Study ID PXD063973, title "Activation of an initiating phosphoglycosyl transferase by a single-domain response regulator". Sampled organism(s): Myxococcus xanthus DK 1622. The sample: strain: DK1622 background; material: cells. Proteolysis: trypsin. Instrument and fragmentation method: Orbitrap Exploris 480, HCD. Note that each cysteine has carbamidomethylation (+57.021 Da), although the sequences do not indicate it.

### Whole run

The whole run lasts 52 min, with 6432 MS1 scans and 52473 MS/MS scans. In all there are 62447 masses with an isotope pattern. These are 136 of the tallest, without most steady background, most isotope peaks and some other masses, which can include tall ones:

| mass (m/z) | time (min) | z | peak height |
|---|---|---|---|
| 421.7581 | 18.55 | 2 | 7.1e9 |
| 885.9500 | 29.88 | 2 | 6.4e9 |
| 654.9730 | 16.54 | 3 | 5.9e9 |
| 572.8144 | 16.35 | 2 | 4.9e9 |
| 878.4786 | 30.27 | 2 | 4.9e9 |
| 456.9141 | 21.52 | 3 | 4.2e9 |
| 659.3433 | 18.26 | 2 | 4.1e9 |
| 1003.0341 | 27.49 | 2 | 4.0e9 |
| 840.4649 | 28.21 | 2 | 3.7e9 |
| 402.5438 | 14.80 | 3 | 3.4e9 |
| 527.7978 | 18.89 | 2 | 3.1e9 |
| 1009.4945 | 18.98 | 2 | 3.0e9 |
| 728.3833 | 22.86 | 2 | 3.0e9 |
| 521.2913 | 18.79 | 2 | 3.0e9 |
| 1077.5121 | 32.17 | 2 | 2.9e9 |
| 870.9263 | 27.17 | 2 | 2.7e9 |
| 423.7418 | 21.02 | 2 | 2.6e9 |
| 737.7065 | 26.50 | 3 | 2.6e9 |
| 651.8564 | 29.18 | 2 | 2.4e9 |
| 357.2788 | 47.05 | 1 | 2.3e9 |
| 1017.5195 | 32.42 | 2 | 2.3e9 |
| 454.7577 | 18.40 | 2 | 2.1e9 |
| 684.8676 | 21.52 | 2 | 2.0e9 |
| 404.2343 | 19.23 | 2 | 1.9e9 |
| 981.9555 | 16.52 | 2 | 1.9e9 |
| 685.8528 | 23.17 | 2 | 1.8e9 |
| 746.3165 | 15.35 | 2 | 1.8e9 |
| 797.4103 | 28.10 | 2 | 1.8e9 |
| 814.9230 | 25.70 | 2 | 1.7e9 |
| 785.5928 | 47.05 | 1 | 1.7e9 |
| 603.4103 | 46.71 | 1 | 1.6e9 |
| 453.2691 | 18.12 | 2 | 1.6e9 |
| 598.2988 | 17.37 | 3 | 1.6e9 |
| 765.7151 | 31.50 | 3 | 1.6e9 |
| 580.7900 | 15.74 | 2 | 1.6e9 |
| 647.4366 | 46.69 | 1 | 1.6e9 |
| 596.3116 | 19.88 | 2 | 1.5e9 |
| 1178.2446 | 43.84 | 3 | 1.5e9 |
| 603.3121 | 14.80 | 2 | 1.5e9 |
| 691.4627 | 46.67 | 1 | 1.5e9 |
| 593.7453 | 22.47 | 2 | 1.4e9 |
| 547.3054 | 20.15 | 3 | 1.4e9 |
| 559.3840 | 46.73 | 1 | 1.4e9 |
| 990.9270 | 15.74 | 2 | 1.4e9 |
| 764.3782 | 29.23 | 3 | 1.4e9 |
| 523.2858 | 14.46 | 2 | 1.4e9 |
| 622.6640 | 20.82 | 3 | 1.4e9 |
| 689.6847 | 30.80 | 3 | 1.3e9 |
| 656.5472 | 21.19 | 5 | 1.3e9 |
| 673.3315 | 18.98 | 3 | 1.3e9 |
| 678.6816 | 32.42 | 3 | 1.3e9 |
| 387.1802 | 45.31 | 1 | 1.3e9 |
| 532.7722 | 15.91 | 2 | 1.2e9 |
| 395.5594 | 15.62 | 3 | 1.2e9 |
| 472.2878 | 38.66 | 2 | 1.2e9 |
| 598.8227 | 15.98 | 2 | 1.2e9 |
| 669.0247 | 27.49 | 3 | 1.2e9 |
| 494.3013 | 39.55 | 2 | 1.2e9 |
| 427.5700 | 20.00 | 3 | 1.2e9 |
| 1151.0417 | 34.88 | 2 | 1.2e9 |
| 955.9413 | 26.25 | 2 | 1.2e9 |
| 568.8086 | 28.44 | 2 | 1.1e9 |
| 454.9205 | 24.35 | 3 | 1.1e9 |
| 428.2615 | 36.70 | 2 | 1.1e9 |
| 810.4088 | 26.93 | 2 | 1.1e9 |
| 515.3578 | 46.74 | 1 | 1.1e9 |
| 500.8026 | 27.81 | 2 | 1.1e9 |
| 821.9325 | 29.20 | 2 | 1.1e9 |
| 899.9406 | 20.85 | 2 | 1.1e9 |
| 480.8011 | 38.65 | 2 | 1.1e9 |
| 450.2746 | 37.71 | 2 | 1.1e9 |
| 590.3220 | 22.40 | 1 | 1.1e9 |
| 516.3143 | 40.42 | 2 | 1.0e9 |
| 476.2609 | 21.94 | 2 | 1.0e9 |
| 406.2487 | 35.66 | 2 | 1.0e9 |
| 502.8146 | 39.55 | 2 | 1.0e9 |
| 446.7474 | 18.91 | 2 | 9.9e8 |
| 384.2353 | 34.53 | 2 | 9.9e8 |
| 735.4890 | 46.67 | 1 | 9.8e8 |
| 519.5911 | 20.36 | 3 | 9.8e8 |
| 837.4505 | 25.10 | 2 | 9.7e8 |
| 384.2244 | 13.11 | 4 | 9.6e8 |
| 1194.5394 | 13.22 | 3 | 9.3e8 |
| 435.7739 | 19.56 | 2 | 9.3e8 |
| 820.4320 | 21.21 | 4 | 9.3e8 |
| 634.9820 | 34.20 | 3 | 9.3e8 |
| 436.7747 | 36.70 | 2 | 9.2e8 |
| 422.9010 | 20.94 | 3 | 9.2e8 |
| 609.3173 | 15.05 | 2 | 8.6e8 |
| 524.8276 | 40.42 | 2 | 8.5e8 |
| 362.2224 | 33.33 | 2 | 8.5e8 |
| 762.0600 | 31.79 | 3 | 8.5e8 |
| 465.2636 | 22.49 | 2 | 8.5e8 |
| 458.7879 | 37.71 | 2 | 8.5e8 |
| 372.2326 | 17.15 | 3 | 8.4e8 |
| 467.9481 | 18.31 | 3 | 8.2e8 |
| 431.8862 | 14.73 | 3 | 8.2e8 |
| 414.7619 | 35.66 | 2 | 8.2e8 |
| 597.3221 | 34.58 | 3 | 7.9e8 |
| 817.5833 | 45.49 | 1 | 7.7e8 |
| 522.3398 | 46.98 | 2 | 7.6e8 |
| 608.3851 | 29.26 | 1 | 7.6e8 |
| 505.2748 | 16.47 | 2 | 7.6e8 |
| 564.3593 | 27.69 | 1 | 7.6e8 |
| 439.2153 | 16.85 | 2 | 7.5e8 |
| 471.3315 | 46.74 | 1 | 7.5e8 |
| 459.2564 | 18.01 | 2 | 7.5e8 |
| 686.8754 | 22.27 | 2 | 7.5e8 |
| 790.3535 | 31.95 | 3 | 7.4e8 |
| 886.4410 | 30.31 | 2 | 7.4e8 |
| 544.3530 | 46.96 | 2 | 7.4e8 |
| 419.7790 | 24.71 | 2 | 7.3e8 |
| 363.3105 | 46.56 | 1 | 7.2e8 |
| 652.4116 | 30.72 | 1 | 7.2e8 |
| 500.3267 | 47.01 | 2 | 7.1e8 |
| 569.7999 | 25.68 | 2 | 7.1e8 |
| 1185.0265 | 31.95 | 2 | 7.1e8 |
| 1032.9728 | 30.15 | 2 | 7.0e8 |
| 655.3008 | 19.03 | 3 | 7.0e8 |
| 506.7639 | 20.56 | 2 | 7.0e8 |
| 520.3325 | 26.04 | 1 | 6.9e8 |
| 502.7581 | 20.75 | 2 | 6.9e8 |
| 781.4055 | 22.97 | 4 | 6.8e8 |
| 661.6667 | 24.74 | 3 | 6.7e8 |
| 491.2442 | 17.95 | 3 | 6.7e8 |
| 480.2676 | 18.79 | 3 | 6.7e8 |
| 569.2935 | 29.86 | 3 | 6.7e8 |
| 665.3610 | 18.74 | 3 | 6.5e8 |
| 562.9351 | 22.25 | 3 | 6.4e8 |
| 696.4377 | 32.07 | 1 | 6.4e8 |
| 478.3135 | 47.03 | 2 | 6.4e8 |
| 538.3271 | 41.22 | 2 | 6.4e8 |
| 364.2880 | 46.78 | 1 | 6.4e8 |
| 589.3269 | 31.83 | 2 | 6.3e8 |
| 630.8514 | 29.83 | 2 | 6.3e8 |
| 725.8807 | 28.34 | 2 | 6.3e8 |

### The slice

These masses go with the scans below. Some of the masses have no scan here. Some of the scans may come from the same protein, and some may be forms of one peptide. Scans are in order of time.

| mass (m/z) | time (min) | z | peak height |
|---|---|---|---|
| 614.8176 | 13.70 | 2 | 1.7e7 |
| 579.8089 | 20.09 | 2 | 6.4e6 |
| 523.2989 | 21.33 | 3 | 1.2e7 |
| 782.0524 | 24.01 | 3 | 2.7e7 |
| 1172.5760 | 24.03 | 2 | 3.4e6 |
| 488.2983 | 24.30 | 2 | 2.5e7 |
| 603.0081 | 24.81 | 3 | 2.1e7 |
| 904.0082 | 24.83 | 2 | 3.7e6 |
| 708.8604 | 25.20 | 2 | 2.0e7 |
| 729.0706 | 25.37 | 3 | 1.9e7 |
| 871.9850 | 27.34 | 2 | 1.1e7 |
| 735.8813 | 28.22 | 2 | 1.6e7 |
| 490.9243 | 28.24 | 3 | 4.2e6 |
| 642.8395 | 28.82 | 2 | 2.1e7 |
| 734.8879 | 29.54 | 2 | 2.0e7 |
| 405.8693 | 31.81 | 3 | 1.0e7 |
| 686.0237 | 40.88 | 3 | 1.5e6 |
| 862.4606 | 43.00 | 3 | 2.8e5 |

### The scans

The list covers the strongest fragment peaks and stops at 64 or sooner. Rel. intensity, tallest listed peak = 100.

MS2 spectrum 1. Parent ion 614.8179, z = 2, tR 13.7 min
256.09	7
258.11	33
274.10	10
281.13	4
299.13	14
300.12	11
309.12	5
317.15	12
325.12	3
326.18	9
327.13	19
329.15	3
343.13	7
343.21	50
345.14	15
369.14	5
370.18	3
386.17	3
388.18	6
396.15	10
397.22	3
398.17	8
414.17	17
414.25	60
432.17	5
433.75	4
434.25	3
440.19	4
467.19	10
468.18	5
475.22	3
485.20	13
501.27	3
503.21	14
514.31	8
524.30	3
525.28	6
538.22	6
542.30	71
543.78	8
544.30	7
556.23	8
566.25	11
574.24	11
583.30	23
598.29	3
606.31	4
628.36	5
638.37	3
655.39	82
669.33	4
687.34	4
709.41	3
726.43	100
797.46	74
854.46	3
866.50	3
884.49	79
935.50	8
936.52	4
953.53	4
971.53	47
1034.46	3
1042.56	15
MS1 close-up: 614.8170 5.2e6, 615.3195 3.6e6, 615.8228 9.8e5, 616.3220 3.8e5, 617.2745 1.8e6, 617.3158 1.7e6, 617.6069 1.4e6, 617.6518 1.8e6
Candidates:
- ADASSAALQAPAR | 0.99
Protein: Cobalt-zinc-cadmium resistance protein (MXAN_7438, Q1CVN0)
Peak assignments:
256.09	int. DAS-H2O
258.11	b_3
274.10	int. DAS
317.15	a_4
326.18	y_3-NH3
327.13	b_4-H2O
343.21	y_3
345.14	b_4
397.22	y_4-NH3
414.25	y_4
432.17	b_5
485.20	b_6-H2O
503.21	b_6
525.28	y_5-NH3
542.30	y_5
556.23	b_7-H2O
574.24	b_7
606.31	parent-NH3^2
655.39	y_6
726.43	y_7
797.46	y_8
884.49	y_9
971.53	y_10
1042.56	y_11

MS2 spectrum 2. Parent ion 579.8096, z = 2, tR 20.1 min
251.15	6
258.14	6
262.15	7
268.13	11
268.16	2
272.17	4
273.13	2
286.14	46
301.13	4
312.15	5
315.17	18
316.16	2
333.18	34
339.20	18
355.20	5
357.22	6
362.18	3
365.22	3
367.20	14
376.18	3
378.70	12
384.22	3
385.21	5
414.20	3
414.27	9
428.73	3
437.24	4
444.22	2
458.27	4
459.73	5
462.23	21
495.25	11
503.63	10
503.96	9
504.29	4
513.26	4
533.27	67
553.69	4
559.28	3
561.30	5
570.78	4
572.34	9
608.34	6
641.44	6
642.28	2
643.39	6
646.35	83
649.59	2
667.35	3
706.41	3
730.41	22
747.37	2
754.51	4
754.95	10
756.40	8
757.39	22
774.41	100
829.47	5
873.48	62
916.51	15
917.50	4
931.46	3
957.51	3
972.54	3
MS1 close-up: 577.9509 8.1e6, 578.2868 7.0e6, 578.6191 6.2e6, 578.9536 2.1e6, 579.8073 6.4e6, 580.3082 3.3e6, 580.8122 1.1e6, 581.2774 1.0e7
Candidates:
- EGVVQLAEASR | 0.99
Protein: Cobalt-zinc-cadmium resistance protein (MXAN_7438, Q1CVN0)
Peak assignments:
258.14	a_3
262.15	y_2
268.13	b_3-H2O
286.14	b_3
315.17	y_6-NH3^2
316.16	y_3-NH3
357.22	a_4
367.20	b_4-H2O
378.70	y_7-H2O^2
384.22	int. GVVQ
385.21	b_4
428.73	y_8-NH3^2
437.24	y_8^2
444.22	y_4-H2O
462.23	y_4
495.25	b_5-H2O
513.26	b_5
533.27	y_5
608.34	b_6-H2O
646.35	y_6
756.40	y_7-H2O
757.39	y_7-NH3
774.41	y_7
873.48	y_8
972.54	y_9

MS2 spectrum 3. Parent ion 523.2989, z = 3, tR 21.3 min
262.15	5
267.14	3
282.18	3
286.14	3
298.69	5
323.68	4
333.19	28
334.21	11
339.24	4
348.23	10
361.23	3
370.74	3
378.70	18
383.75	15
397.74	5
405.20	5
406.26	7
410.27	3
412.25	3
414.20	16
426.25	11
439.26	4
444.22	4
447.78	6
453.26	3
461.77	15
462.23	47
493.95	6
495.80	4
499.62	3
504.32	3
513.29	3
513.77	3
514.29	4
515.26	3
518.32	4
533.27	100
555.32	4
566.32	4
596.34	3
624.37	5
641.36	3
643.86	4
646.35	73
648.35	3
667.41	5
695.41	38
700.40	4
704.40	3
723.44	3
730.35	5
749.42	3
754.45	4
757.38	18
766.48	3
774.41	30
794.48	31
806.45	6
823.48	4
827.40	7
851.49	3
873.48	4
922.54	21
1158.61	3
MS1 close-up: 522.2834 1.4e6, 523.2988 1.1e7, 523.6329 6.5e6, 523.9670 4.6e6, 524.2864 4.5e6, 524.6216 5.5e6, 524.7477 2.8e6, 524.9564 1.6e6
Relative to scan 2, this peptide measures about 409.27 Da heavier. Recurring here: that scan's y_2, y_4, y_5, y_6, y_7 and y_8. Shifted by that mass: that scan's b_3 to 695.41 (b_7 here), b_4 to 794.48 (b_8 here), b_5 to 922.54 (b_9 here).
Candidates:
- APLKEGVVQLAEASR | 0.99
Protein: Cobalt-zinc-cadmium resistance protein (MXAN_7438, Q1CVN0)
Peak assignments:
262.15	y_2
267.14	y_5^2
282.18	b_3
286.14	int. EGV
323.68	y_6^2
333.19	y_3
378.70	y_7-H2O^2
397.74	b_8^2
444.22	y_4-H2O
453.26	b_9-NH3^2
461.77	b_9^2
462.23	y_4
499.62	y_14^3
515.26	y_5-H2O
518.32	b_10^2
533.27	y_5
596.34	b_6
624.37	int. PLKEGV
643.86	y_12^2
646.35	y_6
667.41	a_7
695.41	b_7
700.40	y_13^2
757.38	y_7-NH3
766.48	a_8
774.41	y_7
794.48	b_8
873.48	y_8
922.54	b_9
1158.61	y_11

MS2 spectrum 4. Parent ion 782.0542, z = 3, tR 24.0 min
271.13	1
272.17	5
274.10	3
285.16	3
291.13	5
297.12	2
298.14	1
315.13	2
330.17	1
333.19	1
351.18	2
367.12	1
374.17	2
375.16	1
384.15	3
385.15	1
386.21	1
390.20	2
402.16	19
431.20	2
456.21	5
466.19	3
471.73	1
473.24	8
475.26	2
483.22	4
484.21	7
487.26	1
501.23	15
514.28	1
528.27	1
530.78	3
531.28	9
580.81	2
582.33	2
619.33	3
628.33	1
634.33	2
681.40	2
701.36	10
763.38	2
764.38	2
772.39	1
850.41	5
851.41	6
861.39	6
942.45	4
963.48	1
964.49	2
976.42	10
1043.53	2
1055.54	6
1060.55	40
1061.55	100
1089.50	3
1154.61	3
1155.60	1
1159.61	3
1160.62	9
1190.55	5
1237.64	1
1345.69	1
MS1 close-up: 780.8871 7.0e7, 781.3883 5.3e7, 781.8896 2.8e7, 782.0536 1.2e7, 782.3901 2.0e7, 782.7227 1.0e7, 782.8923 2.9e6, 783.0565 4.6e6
Candidates:
- TGDTVKPGDALVTLDCPEAAASR | 0.90
Protein: Cobalt-zinc-cadmium resistance protein (MXAN_7438, Q1CVN0)
Peak assignments:
274.10	b_3
333.19	y_3
351.18	y_7^2
386.21	y_4-H2O
431.20	y_8^2
456.21	b_5-H2O
471.73	b_10^2
475.26	y_5
528.27	b_11^2
619.33	b_13-H2O^2
628.33	b_13^2
701.36	y_7
861.39	y_8
942.45	b_10
976.42	y_9
1055.54	b_11
1089.50	y_10
1154.61	b_12
1190.55	y_11
1237.64	b_13-H2O
Further peaks fit a co-eluting peptide: SEGQVPISEFTNPR (2+), giving y_2 272.17, b_4 402.16, y_4 487.26, b_5 501.23, y_5 634.33, y_6 763.38, y_7 850.41, y_9 1060.55, y_10 1159.61

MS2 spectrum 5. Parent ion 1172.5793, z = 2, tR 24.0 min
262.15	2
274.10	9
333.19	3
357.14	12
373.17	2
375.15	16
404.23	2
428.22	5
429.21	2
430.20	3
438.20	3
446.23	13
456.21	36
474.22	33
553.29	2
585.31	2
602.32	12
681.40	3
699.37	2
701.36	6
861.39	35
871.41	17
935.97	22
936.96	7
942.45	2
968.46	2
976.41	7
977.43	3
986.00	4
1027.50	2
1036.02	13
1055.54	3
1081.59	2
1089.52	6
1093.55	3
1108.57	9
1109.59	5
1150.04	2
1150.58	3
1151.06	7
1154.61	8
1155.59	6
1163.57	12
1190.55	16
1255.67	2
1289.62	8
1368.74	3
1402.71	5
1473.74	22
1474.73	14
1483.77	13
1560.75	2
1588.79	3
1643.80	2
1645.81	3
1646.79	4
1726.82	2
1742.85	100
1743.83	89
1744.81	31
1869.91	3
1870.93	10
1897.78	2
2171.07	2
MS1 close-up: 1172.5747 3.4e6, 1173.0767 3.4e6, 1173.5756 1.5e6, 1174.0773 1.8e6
The same neutral mass as scan 4, at another charge and at about the same time. The peaks in common include scan 4's b_11, b_12, y_3, y_7, y_8, y_9, y_10 and y_11.
Candidates:
- TGDTVKPGDALVTLDCPEAAASR | 0.99
Protein: Cobalt-zinc-cadmium resistance protein (MXAN_7438, Q1CVN0)
Peak assignments:
262.15	y_2
274.10	b_3
333.19	y_3
357.14	b_4-H2O
373.17	int. GDTV
375.15	b_4
404.23	y_4
446.23	a_5
456.21	b_5-H2O
474.22	b_5
602.32	b_6
699.37	b_7
701.36	y_7
861.39	y_8
871.41	b_9
935.97	y_18^2
942.45	b_10
976.41	y_9
1027.50	y_20-NH3^2
1036.02	y_20^2
1055.54	b_11
1089.52	y_10
1093.55	y_21^2
1154.61	b_12
1163.57	parent-H2O^2
1190.55	y_11
1255.67	b_13
1289.62	y_12
1368.74	b_14
1402.71	y_13
1473.74	y_14
1483.77	b_15
1588.79	y_15
1643.80	b_16
1645.81	y_16
1742.85	y_17
1869.91	b_18
1870.93	y_18

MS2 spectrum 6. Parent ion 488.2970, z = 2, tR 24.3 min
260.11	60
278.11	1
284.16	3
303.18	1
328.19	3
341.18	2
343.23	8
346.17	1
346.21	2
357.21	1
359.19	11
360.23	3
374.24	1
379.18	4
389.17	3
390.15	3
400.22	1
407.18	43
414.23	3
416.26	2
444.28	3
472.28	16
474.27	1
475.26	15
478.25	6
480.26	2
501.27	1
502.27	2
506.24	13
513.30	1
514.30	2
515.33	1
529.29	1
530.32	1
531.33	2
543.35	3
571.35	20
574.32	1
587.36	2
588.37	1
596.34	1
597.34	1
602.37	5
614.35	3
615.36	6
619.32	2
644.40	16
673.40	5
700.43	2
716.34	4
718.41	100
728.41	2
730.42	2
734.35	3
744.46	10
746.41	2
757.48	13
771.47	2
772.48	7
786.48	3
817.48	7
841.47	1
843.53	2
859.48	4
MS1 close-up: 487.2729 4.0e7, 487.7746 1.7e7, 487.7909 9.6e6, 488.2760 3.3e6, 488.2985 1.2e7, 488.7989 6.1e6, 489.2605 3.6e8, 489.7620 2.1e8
Candidates:
- AFITVTPVK | 0.90
Protein: Cobalt-zinc-cadmium resistance protein (MXAN_7438, Q1CVN0)
Peak assignments:
343.23	y_3
444.28	y_4
514.30	b_5-H2O
543.35	y_5
615.36	b_6-H2O
644.40	y_6
730.42	b_7
757.48	y_7
Further peaks fit a co-eluting peptide: CVFVIDPK (2+), giving b_2 260.11, y_3 359.19, b_3 407.18, y_4 472.28, b_4 506.24, y_5 571.35, y_6 718.41, b_6 734.35, y_7 817.48

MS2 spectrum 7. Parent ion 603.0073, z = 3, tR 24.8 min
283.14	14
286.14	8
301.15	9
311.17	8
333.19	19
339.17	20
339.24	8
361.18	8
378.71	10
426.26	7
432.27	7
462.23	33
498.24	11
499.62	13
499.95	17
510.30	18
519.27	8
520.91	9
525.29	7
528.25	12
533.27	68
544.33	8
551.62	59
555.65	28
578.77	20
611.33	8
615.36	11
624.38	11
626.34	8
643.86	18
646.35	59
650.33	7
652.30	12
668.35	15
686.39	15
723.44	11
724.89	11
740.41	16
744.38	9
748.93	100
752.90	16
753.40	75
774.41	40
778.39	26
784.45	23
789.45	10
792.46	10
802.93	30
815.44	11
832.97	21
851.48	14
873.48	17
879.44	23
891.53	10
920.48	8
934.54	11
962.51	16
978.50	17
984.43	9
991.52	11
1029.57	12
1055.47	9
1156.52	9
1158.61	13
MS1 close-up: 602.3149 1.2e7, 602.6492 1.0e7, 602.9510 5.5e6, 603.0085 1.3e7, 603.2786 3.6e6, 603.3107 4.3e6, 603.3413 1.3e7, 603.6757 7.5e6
Relative to scan 3, the neutral mass is about 239.13 Da heavier. Shared peaks include that scan's y_3, y_4, y_5, y_6, y_7, y_8, y_11 and y_12^2. Shifted by that mass: scan 3's b_7 to 934.54 (b_10 here).
Candidates:
- AAPAPLKEGVVQLAEASR | 0.99
Protein: Cobalt-zinc-cadmium resistance protein (MXAN_7438, Q1CVN0)
Peak assignments:
286.14	int. EGV
311.17	b_4
333.19	y_3
339.24	int. PLK
378.71	y_7-H2O^2
462.23	y_4
533.27	y_5
555.65	y_16^3
624.38	int. PLKEGV
643.86	y_12^2
646.35	y_6
740.41	y_14-NH3^2
748.93	y_14^2
774.41	y_7
784.45	y_15^2
832.97	y_16^2
873.48	y_8
934.54	b_10
1029.57	y_10
1158.61	y_11

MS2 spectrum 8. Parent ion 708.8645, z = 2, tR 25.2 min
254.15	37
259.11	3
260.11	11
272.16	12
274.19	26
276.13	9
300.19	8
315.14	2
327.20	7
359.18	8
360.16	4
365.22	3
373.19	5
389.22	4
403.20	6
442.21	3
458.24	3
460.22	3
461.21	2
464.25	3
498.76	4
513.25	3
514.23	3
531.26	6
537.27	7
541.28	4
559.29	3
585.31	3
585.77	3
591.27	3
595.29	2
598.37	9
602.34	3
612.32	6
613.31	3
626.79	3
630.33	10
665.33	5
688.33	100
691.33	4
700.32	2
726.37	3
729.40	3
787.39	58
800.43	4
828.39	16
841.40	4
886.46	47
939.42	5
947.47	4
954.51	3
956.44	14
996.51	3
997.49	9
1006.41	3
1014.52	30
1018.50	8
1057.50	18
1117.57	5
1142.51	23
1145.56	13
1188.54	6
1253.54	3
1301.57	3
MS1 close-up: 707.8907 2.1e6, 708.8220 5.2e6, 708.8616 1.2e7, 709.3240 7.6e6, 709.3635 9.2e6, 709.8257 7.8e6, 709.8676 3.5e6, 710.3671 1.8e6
Candidates:
- ASLMQVVPSDDVR | 0.99
Protein: Outer membrane beta-barrel domain-containing protein (MXAN_2539, Q1D9B5)
Peak assignments:
254.15	b_3-H2O
260.11	int. MQ
272.16	b_3
274.19	y_2
327.20	int. QVV
359.18	int. MQV
373.19	int. LMQ
389.22	y_3
403.20	b_4
458.24	int. MQVV
460.22	int. SLMQ
498.76	y_9-H2O^2
513.25	b_5-H2O
514.23	b_5-NH3
531.26	b_5
591.27	y_5
612.32	b_6-H2O
613.31	b_6-NH3
630.33	b_6
688.33	y_6
729.40	b_7
787.39	y_7
886.46	y_8
996.51	y_9-H2O
997.49	y_9-NH3
1014.52	y_9
1145.56	y_10
Further peaks fit a co-eluting peptide: DLMTQYQGDFAK (2+), giving b_3 360.16, b_4 461.21, y_5 537.27, y_6 665.33, y_7 828.39, y_8 956.44, y_9 1057.50, y_10 1188.54

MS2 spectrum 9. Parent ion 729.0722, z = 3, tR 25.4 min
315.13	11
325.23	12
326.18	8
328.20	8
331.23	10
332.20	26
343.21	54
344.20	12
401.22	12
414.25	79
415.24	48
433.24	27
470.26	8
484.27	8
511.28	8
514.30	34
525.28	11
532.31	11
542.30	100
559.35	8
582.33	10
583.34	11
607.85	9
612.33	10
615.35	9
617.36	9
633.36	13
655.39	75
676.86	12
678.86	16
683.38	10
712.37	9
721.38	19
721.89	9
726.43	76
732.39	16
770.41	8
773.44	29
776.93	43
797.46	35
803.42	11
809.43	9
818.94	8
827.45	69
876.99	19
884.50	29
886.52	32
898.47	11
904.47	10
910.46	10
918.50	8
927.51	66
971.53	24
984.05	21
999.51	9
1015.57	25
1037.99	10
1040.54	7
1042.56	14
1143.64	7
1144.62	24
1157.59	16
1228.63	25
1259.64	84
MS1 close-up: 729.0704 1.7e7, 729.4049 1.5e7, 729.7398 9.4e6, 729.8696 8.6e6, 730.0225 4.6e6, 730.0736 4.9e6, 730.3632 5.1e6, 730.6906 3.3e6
Against scan 1, this peptide measures about 956.57 Da heavier. The peaks in common include that scan's y_4, y_5, y_6, y_7, y_8, y_9, y_10 and y_11.
Candidates:
- AFITVTPVKADASSAALQAPAR | 0.99
Protein: Cobalt-zinc-cadmium resistance protein (MXAN_7438, Q1CVN0)
Peak assignments:
325.23	int. PVK
326.18	y_3-NH3
328.20	y_6^2
332.20	b_3
343.21	y_3
414.25	y_4
415.24	b_4-H2O
433.24	b_4
511.28	int. PVKAD
514.30	b_5-H2O
525.28	y_5-NH3
532.31	b_5
542.30	y_5
582.33	int. PVKADA
607.85	b_12^2
615.35	b_6-H2O
633.36	b_6
655.39	y_6
678.86	y_14^2
726.43	y_7
776.93	y_16^2
797.46	y_8
818.94	y_17-NH3^2
827.45	y_17^2
876.99	y_18^2
884.50	y_9
918.50	y_19-H2O^2
927.51	y_19^2
971.53	y_10
984.05	y_20^2
1042.56	y_11
1143.64	b_11
1157.59	y_12
1228.63	y_13
Further peaks fit a co-eluting peptide: AQDEEIDVEVALK (2+), giving b_3 315.13, y_3 331.23, y_5 559.35, y_7 773.44, y_8 886.52, y_9 1015.57, y_10 1144.62, y_11 1259.64

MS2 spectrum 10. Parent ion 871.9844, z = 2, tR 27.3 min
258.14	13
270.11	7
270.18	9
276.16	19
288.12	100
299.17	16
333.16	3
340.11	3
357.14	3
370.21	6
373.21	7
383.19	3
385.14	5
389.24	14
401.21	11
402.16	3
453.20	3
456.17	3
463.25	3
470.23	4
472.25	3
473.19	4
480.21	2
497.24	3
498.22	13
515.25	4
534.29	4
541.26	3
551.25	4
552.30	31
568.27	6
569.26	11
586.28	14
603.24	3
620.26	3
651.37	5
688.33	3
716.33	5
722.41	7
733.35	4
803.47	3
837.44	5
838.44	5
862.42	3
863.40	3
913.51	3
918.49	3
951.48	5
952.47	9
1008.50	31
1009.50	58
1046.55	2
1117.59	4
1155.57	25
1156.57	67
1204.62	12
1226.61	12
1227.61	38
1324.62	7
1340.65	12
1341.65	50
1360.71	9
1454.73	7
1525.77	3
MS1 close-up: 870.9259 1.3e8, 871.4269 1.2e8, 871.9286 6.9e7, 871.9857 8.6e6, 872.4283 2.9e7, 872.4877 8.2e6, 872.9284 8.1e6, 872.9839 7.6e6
Candidates:
- GVLLGVSAQDGLVASQTK | 0.90
Protein: Lipoprotein (MXAN_4400, Q1D450)
Peak assignments:
270.18	b_3
463.25	y_4
534.29	y_5
918.49	y_9
1046.55	y_10
1117.59	y_11
1204.62	y_12
1360.71	y_14
Further peaks fit a co-eluting peptide: SEALNAFGNDAVYIEK (2+), giving y_2 276.16, b_3 288.12, y_3 389.24, b_4 401.21, b_5 515.25, y_4 552.30, b_6 586.28, y_5 651.37, y_6 722.41, b_7 733.35, y_7 837.44, y_8 951.48, y_9 1008.50, y_10 1155.57, y_11 1226.61, y_12 1340.65

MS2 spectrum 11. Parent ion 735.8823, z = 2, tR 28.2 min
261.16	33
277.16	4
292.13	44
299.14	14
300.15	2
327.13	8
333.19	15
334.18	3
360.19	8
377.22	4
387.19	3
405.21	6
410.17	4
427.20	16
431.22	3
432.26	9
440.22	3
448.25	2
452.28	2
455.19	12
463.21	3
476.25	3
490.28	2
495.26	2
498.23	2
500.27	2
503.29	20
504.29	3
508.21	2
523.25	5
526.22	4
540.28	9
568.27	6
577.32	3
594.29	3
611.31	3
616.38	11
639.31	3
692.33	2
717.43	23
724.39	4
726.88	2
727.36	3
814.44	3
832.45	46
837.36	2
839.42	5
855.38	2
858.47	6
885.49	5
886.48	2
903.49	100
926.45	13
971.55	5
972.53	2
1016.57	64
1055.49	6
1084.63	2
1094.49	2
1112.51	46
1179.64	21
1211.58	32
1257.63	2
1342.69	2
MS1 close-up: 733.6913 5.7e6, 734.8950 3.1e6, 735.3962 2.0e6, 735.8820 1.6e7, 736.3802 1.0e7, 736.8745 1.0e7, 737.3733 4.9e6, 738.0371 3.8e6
Candidates:
- GAYYLADTLAVSAR | 0.99
Protein: Outer membrane beta-barrel domain-containing protein (MXAN_2539, Q1D9B5)
Peak assignments:
277.16	int. YL
292.13	b_3
299.14	int. YY-CO
327.13	int. YY
333.19	y_3
427.20	a_4
432.26	y_4
440.22	int. YYL
455.19	b_4
503.29	y_5
540.28	a_5
568.27	b_5
616.38	y_6
639.31	b_6
717.43	y_7
726.88	parent-H2O^2
727.36	parent-NH3^2
814.44	y_8-H2O
832.45	y_8
855.38	b_8
885.49	y_9-H2O
903.49	y_9
1016.57	y_10
1179.64	y_11
1342.69	y_12
Further peaks fit a co-eluting peptide: GTDILLGGNAEVLAK (2+), giving b_4 387.19, b_5 500.27, y_9 858.47, y_10 971.55

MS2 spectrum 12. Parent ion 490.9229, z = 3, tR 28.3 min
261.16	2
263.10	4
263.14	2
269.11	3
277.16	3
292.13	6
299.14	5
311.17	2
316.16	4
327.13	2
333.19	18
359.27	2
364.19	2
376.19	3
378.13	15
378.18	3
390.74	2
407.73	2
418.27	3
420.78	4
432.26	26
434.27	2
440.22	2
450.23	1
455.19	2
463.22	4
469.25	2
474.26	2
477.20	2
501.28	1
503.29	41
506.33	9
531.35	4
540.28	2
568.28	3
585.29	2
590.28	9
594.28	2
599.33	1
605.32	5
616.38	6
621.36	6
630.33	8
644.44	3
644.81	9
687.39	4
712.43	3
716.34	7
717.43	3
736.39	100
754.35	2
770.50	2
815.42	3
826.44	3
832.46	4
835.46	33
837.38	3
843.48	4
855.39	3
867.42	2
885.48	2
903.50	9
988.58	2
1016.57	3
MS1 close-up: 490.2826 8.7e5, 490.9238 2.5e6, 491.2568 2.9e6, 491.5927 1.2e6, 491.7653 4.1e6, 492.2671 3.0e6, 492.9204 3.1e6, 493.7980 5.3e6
The same neutral mass as scan 11, in a different charge state and at about the same time. Recurring here: that scan's y_3, y_4, y_5, y_6, y_7, y_8, y_9 and y_10.
Candidates:
- GAYYLADTLAVSAR | 0.99
Protein: Outer membrane beta-barrel domain-containing protein (MXAN_2539, Q1D9B5)
Peak assignments:
292.13	b_3
316.16	y_3-NH3
333.19	y_3
407.73	y_8-H2O^2
432.26	y_4
440.22	int. YYL
455.19	b_4
463.22	int. YLAD
503.29	y_5
568.28	b_5
616.38	y_6
717.43	y_7
754.35	b_7
815.42	y_8-NH3
832.46	y_8
837.38	b_8-H2O
855.39	b_8
885.48	y_9-H2O
903.50	y_9
1016.57	y_10

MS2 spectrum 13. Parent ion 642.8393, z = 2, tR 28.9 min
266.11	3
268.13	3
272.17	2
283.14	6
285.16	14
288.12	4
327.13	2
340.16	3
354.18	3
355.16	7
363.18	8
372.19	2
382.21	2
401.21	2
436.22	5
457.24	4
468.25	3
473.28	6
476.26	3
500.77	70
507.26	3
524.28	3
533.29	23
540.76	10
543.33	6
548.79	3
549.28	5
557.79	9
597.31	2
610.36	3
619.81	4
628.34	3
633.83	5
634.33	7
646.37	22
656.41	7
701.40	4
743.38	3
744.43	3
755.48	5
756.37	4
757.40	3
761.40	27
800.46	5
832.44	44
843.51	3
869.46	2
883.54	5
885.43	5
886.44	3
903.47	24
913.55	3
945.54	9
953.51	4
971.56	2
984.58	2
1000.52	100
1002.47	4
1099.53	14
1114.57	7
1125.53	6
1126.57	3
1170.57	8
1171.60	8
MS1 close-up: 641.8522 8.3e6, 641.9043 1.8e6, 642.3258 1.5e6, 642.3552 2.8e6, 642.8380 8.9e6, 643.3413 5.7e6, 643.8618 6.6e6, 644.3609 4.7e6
Candidates:
- GLNPAADLGLGMR | 0.99
Protein: Outer membrane beta-barrel domain-containing protein (MXAN_2539, Q1D9B5)
Peak assignments:
268.13	b_3-NH3
283.14	int. NPA
285.16	b_3
354.18	int. NPAA
355.16	int. PAAD
363.18	y_3
382.21	b_4
436.22	b_5-NH3
468.25	int. PAADL
476.26	y_4
500.77	y_10^2
507.26	b_6-NH3
524.28	b_6
533.29	y_5
548.79	y_11-H2O^2
557.79	y_11^2
633.83	parent-H2O^2
634.33	parent-NH3^2
646.37	y_6
761.40	y_7
832.44	y_8
886.44	y_9-NH3
903.47	y_9
1000.52	y_10
1114.57	y_11
Further peaks fit a co-eluting peptide: SAELQVLGLTPR (2+), giving y_2 272.17, b_3 288.12, b_4 401.21, y_6 656.41, y_7 755.48

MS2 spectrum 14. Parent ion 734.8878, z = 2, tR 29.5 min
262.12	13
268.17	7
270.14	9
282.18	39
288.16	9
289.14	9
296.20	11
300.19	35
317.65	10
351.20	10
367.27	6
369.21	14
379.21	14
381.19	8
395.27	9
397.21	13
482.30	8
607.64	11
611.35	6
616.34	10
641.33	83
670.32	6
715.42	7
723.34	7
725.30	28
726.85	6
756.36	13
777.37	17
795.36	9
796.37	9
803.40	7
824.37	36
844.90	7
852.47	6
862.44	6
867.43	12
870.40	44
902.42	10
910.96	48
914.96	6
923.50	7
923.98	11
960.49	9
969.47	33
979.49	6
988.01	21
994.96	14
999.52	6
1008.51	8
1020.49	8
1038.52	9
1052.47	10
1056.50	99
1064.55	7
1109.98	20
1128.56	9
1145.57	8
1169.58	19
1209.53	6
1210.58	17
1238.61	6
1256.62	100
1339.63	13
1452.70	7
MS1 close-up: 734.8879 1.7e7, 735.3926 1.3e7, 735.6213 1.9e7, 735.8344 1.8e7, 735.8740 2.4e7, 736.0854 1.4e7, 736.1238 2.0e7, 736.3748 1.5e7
Candidates:
- LVSLSVNDPFYSK | 0.99
Protein: Outer membrane beta-barrel domain-containing protein (MXAN_2539, Q1D9B5)
Peak assignments:
270.14	int. SLS-H2O
282.18	b_3-H2O
288.16	int. SLS
300.19	b_3
395.27	b_4-H2O
397.21	y_3
482.30	b_5-H2O
641.33	y_5
756.36	y_6
870.40	y_7
969.47	y_8
1056.50	y_9
1169.58	y_10
1238.61	y_11-H2O
1256.62	y_11

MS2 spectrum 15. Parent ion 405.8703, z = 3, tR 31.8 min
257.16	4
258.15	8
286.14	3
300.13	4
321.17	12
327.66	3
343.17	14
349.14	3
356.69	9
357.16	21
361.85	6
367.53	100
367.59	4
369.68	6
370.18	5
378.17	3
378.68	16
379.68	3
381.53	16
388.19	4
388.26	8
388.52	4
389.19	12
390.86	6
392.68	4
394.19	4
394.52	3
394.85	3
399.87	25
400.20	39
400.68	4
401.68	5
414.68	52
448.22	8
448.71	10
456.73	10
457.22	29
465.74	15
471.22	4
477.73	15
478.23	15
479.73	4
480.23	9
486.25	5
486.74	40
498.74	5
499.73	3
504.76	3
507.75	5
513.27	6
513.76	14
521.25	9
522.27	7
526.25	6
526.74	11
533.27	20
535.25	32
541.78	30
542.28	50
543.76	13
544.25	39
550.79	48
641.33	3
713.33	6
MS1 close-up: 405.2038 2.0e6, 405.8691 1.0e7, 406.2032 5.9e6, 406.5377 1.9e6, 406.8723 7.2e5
Candidates: no peptide assigned

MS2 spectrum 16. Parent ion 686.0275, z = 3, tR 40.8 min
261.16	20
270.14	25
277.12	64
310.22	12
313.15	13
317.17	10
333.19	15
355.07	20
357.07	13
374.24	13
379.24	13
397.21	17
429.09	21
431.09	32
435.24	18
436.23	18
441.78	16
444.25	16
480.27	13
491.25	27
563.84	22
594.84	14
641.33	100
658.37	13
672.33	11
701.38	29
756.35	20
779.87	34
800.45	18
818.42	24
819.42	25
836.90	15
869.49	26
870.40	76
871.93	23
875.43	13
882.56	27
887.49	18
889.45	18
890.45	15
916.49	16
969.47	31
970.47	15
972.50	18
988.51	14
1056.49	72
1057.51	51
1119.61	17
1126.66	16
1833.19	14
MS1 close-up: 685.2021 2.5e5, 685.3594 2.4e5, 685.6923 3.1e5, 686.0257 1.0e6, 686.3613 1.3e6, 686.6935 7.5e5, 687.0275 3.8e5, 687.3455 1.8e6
Relative to scan 14, this peptide measures about 587.30 Da heavier. Shared peaks include scan 14's y_3, y_5, y_6, y_7, y_8 and y_9. Moved by the same mass: that scan's b_3 to 887.49 (b_8 here).
Candidates:
- FELTPLVSLSVNDPFYSK | 0.99
Protein: Outer membrane beta-barrel domain-containing protein (MXAN_2539, Q1D9B5)
Peak assignments:
277.12	b_2
397.21	y_3
491.25	b_4
641.33	y_5
701.38	b_6
756.35	y_6
800.45	b_7
869.49	b_8-H2O
870.40	y_7
887.49	b_8
969.47	y_8
1056.49	y_9

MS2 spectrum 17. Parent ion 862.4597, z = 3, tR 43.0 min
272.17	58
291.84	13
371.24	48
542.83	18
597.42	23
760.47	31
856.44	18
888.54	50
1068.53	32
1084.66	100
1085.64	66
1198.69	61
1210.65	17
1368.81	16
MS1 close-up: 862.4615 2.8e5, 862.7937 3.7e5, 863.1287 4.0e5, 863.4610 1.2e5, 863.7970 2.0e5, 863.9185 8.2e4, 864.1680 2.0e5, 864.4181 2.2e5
Candidates:
- VTEQVDALETMAVNPVQYLLVPR | 0.90
Protein: ABC transporter, permease protein (MXAN_3717, Q1D620)
Peak assignments:
272.17	y_2
371.24	y_3
542.83	y_9^2
597.42	y_5
760.47	y_6
856.44	b_8
888.54	y_7
1068.53	b_10-H2O
1084.66	y_9
1198.69	y_10
1368.81	y_12

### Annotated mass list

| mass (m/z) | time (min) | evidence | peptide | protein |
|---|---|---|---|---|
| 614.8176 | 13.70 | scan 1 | ADASSAALQAPAR | Cobalt-zinc-cadmium resistance protein (Q1CVN0) |
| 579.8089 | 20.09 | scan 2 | EGVVQLAEASR | Cobalt-zinc-cadmium resistance protein (Q1CVN0) |
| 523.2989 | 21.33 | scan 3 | APLKEGVVQLAEASR | Cobalt-zinc-cadmium resistance protein (Q1CVN0) |
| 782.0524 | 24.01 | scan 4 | TGDTVKPGDALVTLDCPEAAASR | Cobalt-zinc-cadmium resistance protein (Q1CVN0) |
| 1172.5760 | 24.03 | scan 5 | TGDTVKPGDALVTLDCPEAAASR | Cobalt-zinc-cadmium resistance protein (Q1CVN0) |
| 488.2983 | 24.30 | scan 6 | AFITVTPVK | Cobalt-zinc-cadmium resistance protein (Q1CVN0) |
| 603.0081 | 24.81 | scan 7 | AAPAPLKEGVVQLAEASR | Cobalt-zinc-cadmium resistance protein (Q1CVN0) |
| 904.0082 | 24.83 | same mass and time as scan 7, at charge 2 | AAPAPLKEGVVQLAEASR | Cobalt-zinc-cadmium resistance protein (Q1CVN0) |
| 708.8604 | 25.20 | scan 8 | ASLMQVVPSDDVR | Outer membrane beta-barrel domain-containing protein (Q1D9B5) |
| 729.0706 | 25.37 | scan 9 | AFITVTPVKADASSAALQAPAR | Cobalt-zinc-cadmium resistance protein (Q1CVN0) |
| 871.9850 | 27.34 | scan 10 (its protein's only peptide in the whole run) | GVLLGVSAQDGLVASQTK | Lipoprotein (Q1D450) (rests on one peptide) |
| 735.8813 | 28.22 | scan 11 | GAYYLADTLAVSAR | Outer membrane beta-barrel domain-containing protein (Q1D9B5) |
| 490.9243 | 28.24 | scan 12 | GAYYLADTLAVSAR | Outer membrane beta-barrel domain-containing protein (Q1D9B5) |
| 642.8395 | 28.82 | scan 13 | GLNPAADLGLGMR | Outer membrane beta-barrel domain-containing protein (Q1D9B5) |
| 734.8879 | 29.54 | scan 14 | LVSLSVNDPFYSK | Outer membrane beta-barrel domain-containing protein (Q1D9B5) |
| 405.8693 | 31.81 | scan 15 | unknown | - |
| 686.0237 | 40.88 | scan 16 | FELTPLVSLSVNDPFYSK | Outer membrane beta-barrel domain-containing protein (Q1D9B5) |
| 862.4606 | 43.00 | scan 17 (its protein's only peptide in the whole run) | VTEQVDALETMAVNPVQYLLVPR | ABC transporter, permease protein (Q1D620) (rests on one peptide) |

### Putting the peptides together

- Scans 1, 2, 3, 4, 5, 6, 7 and 9: 7 peptides of Cobalt-zinc-cadmium resistance protein (MXAN_7438, Q1CVN0). These scans cover residues 29-68 and 94-116 of its 367 residues.
- Scans 8, 11, 12, 13, 14 and 16: 5 peptides of Outer membrane beta-barrel domain-containing protein (MXAN_2539, Q1D9B5). These scans cover residues 96-113, 120-146 and 209-221 of its 275 residues.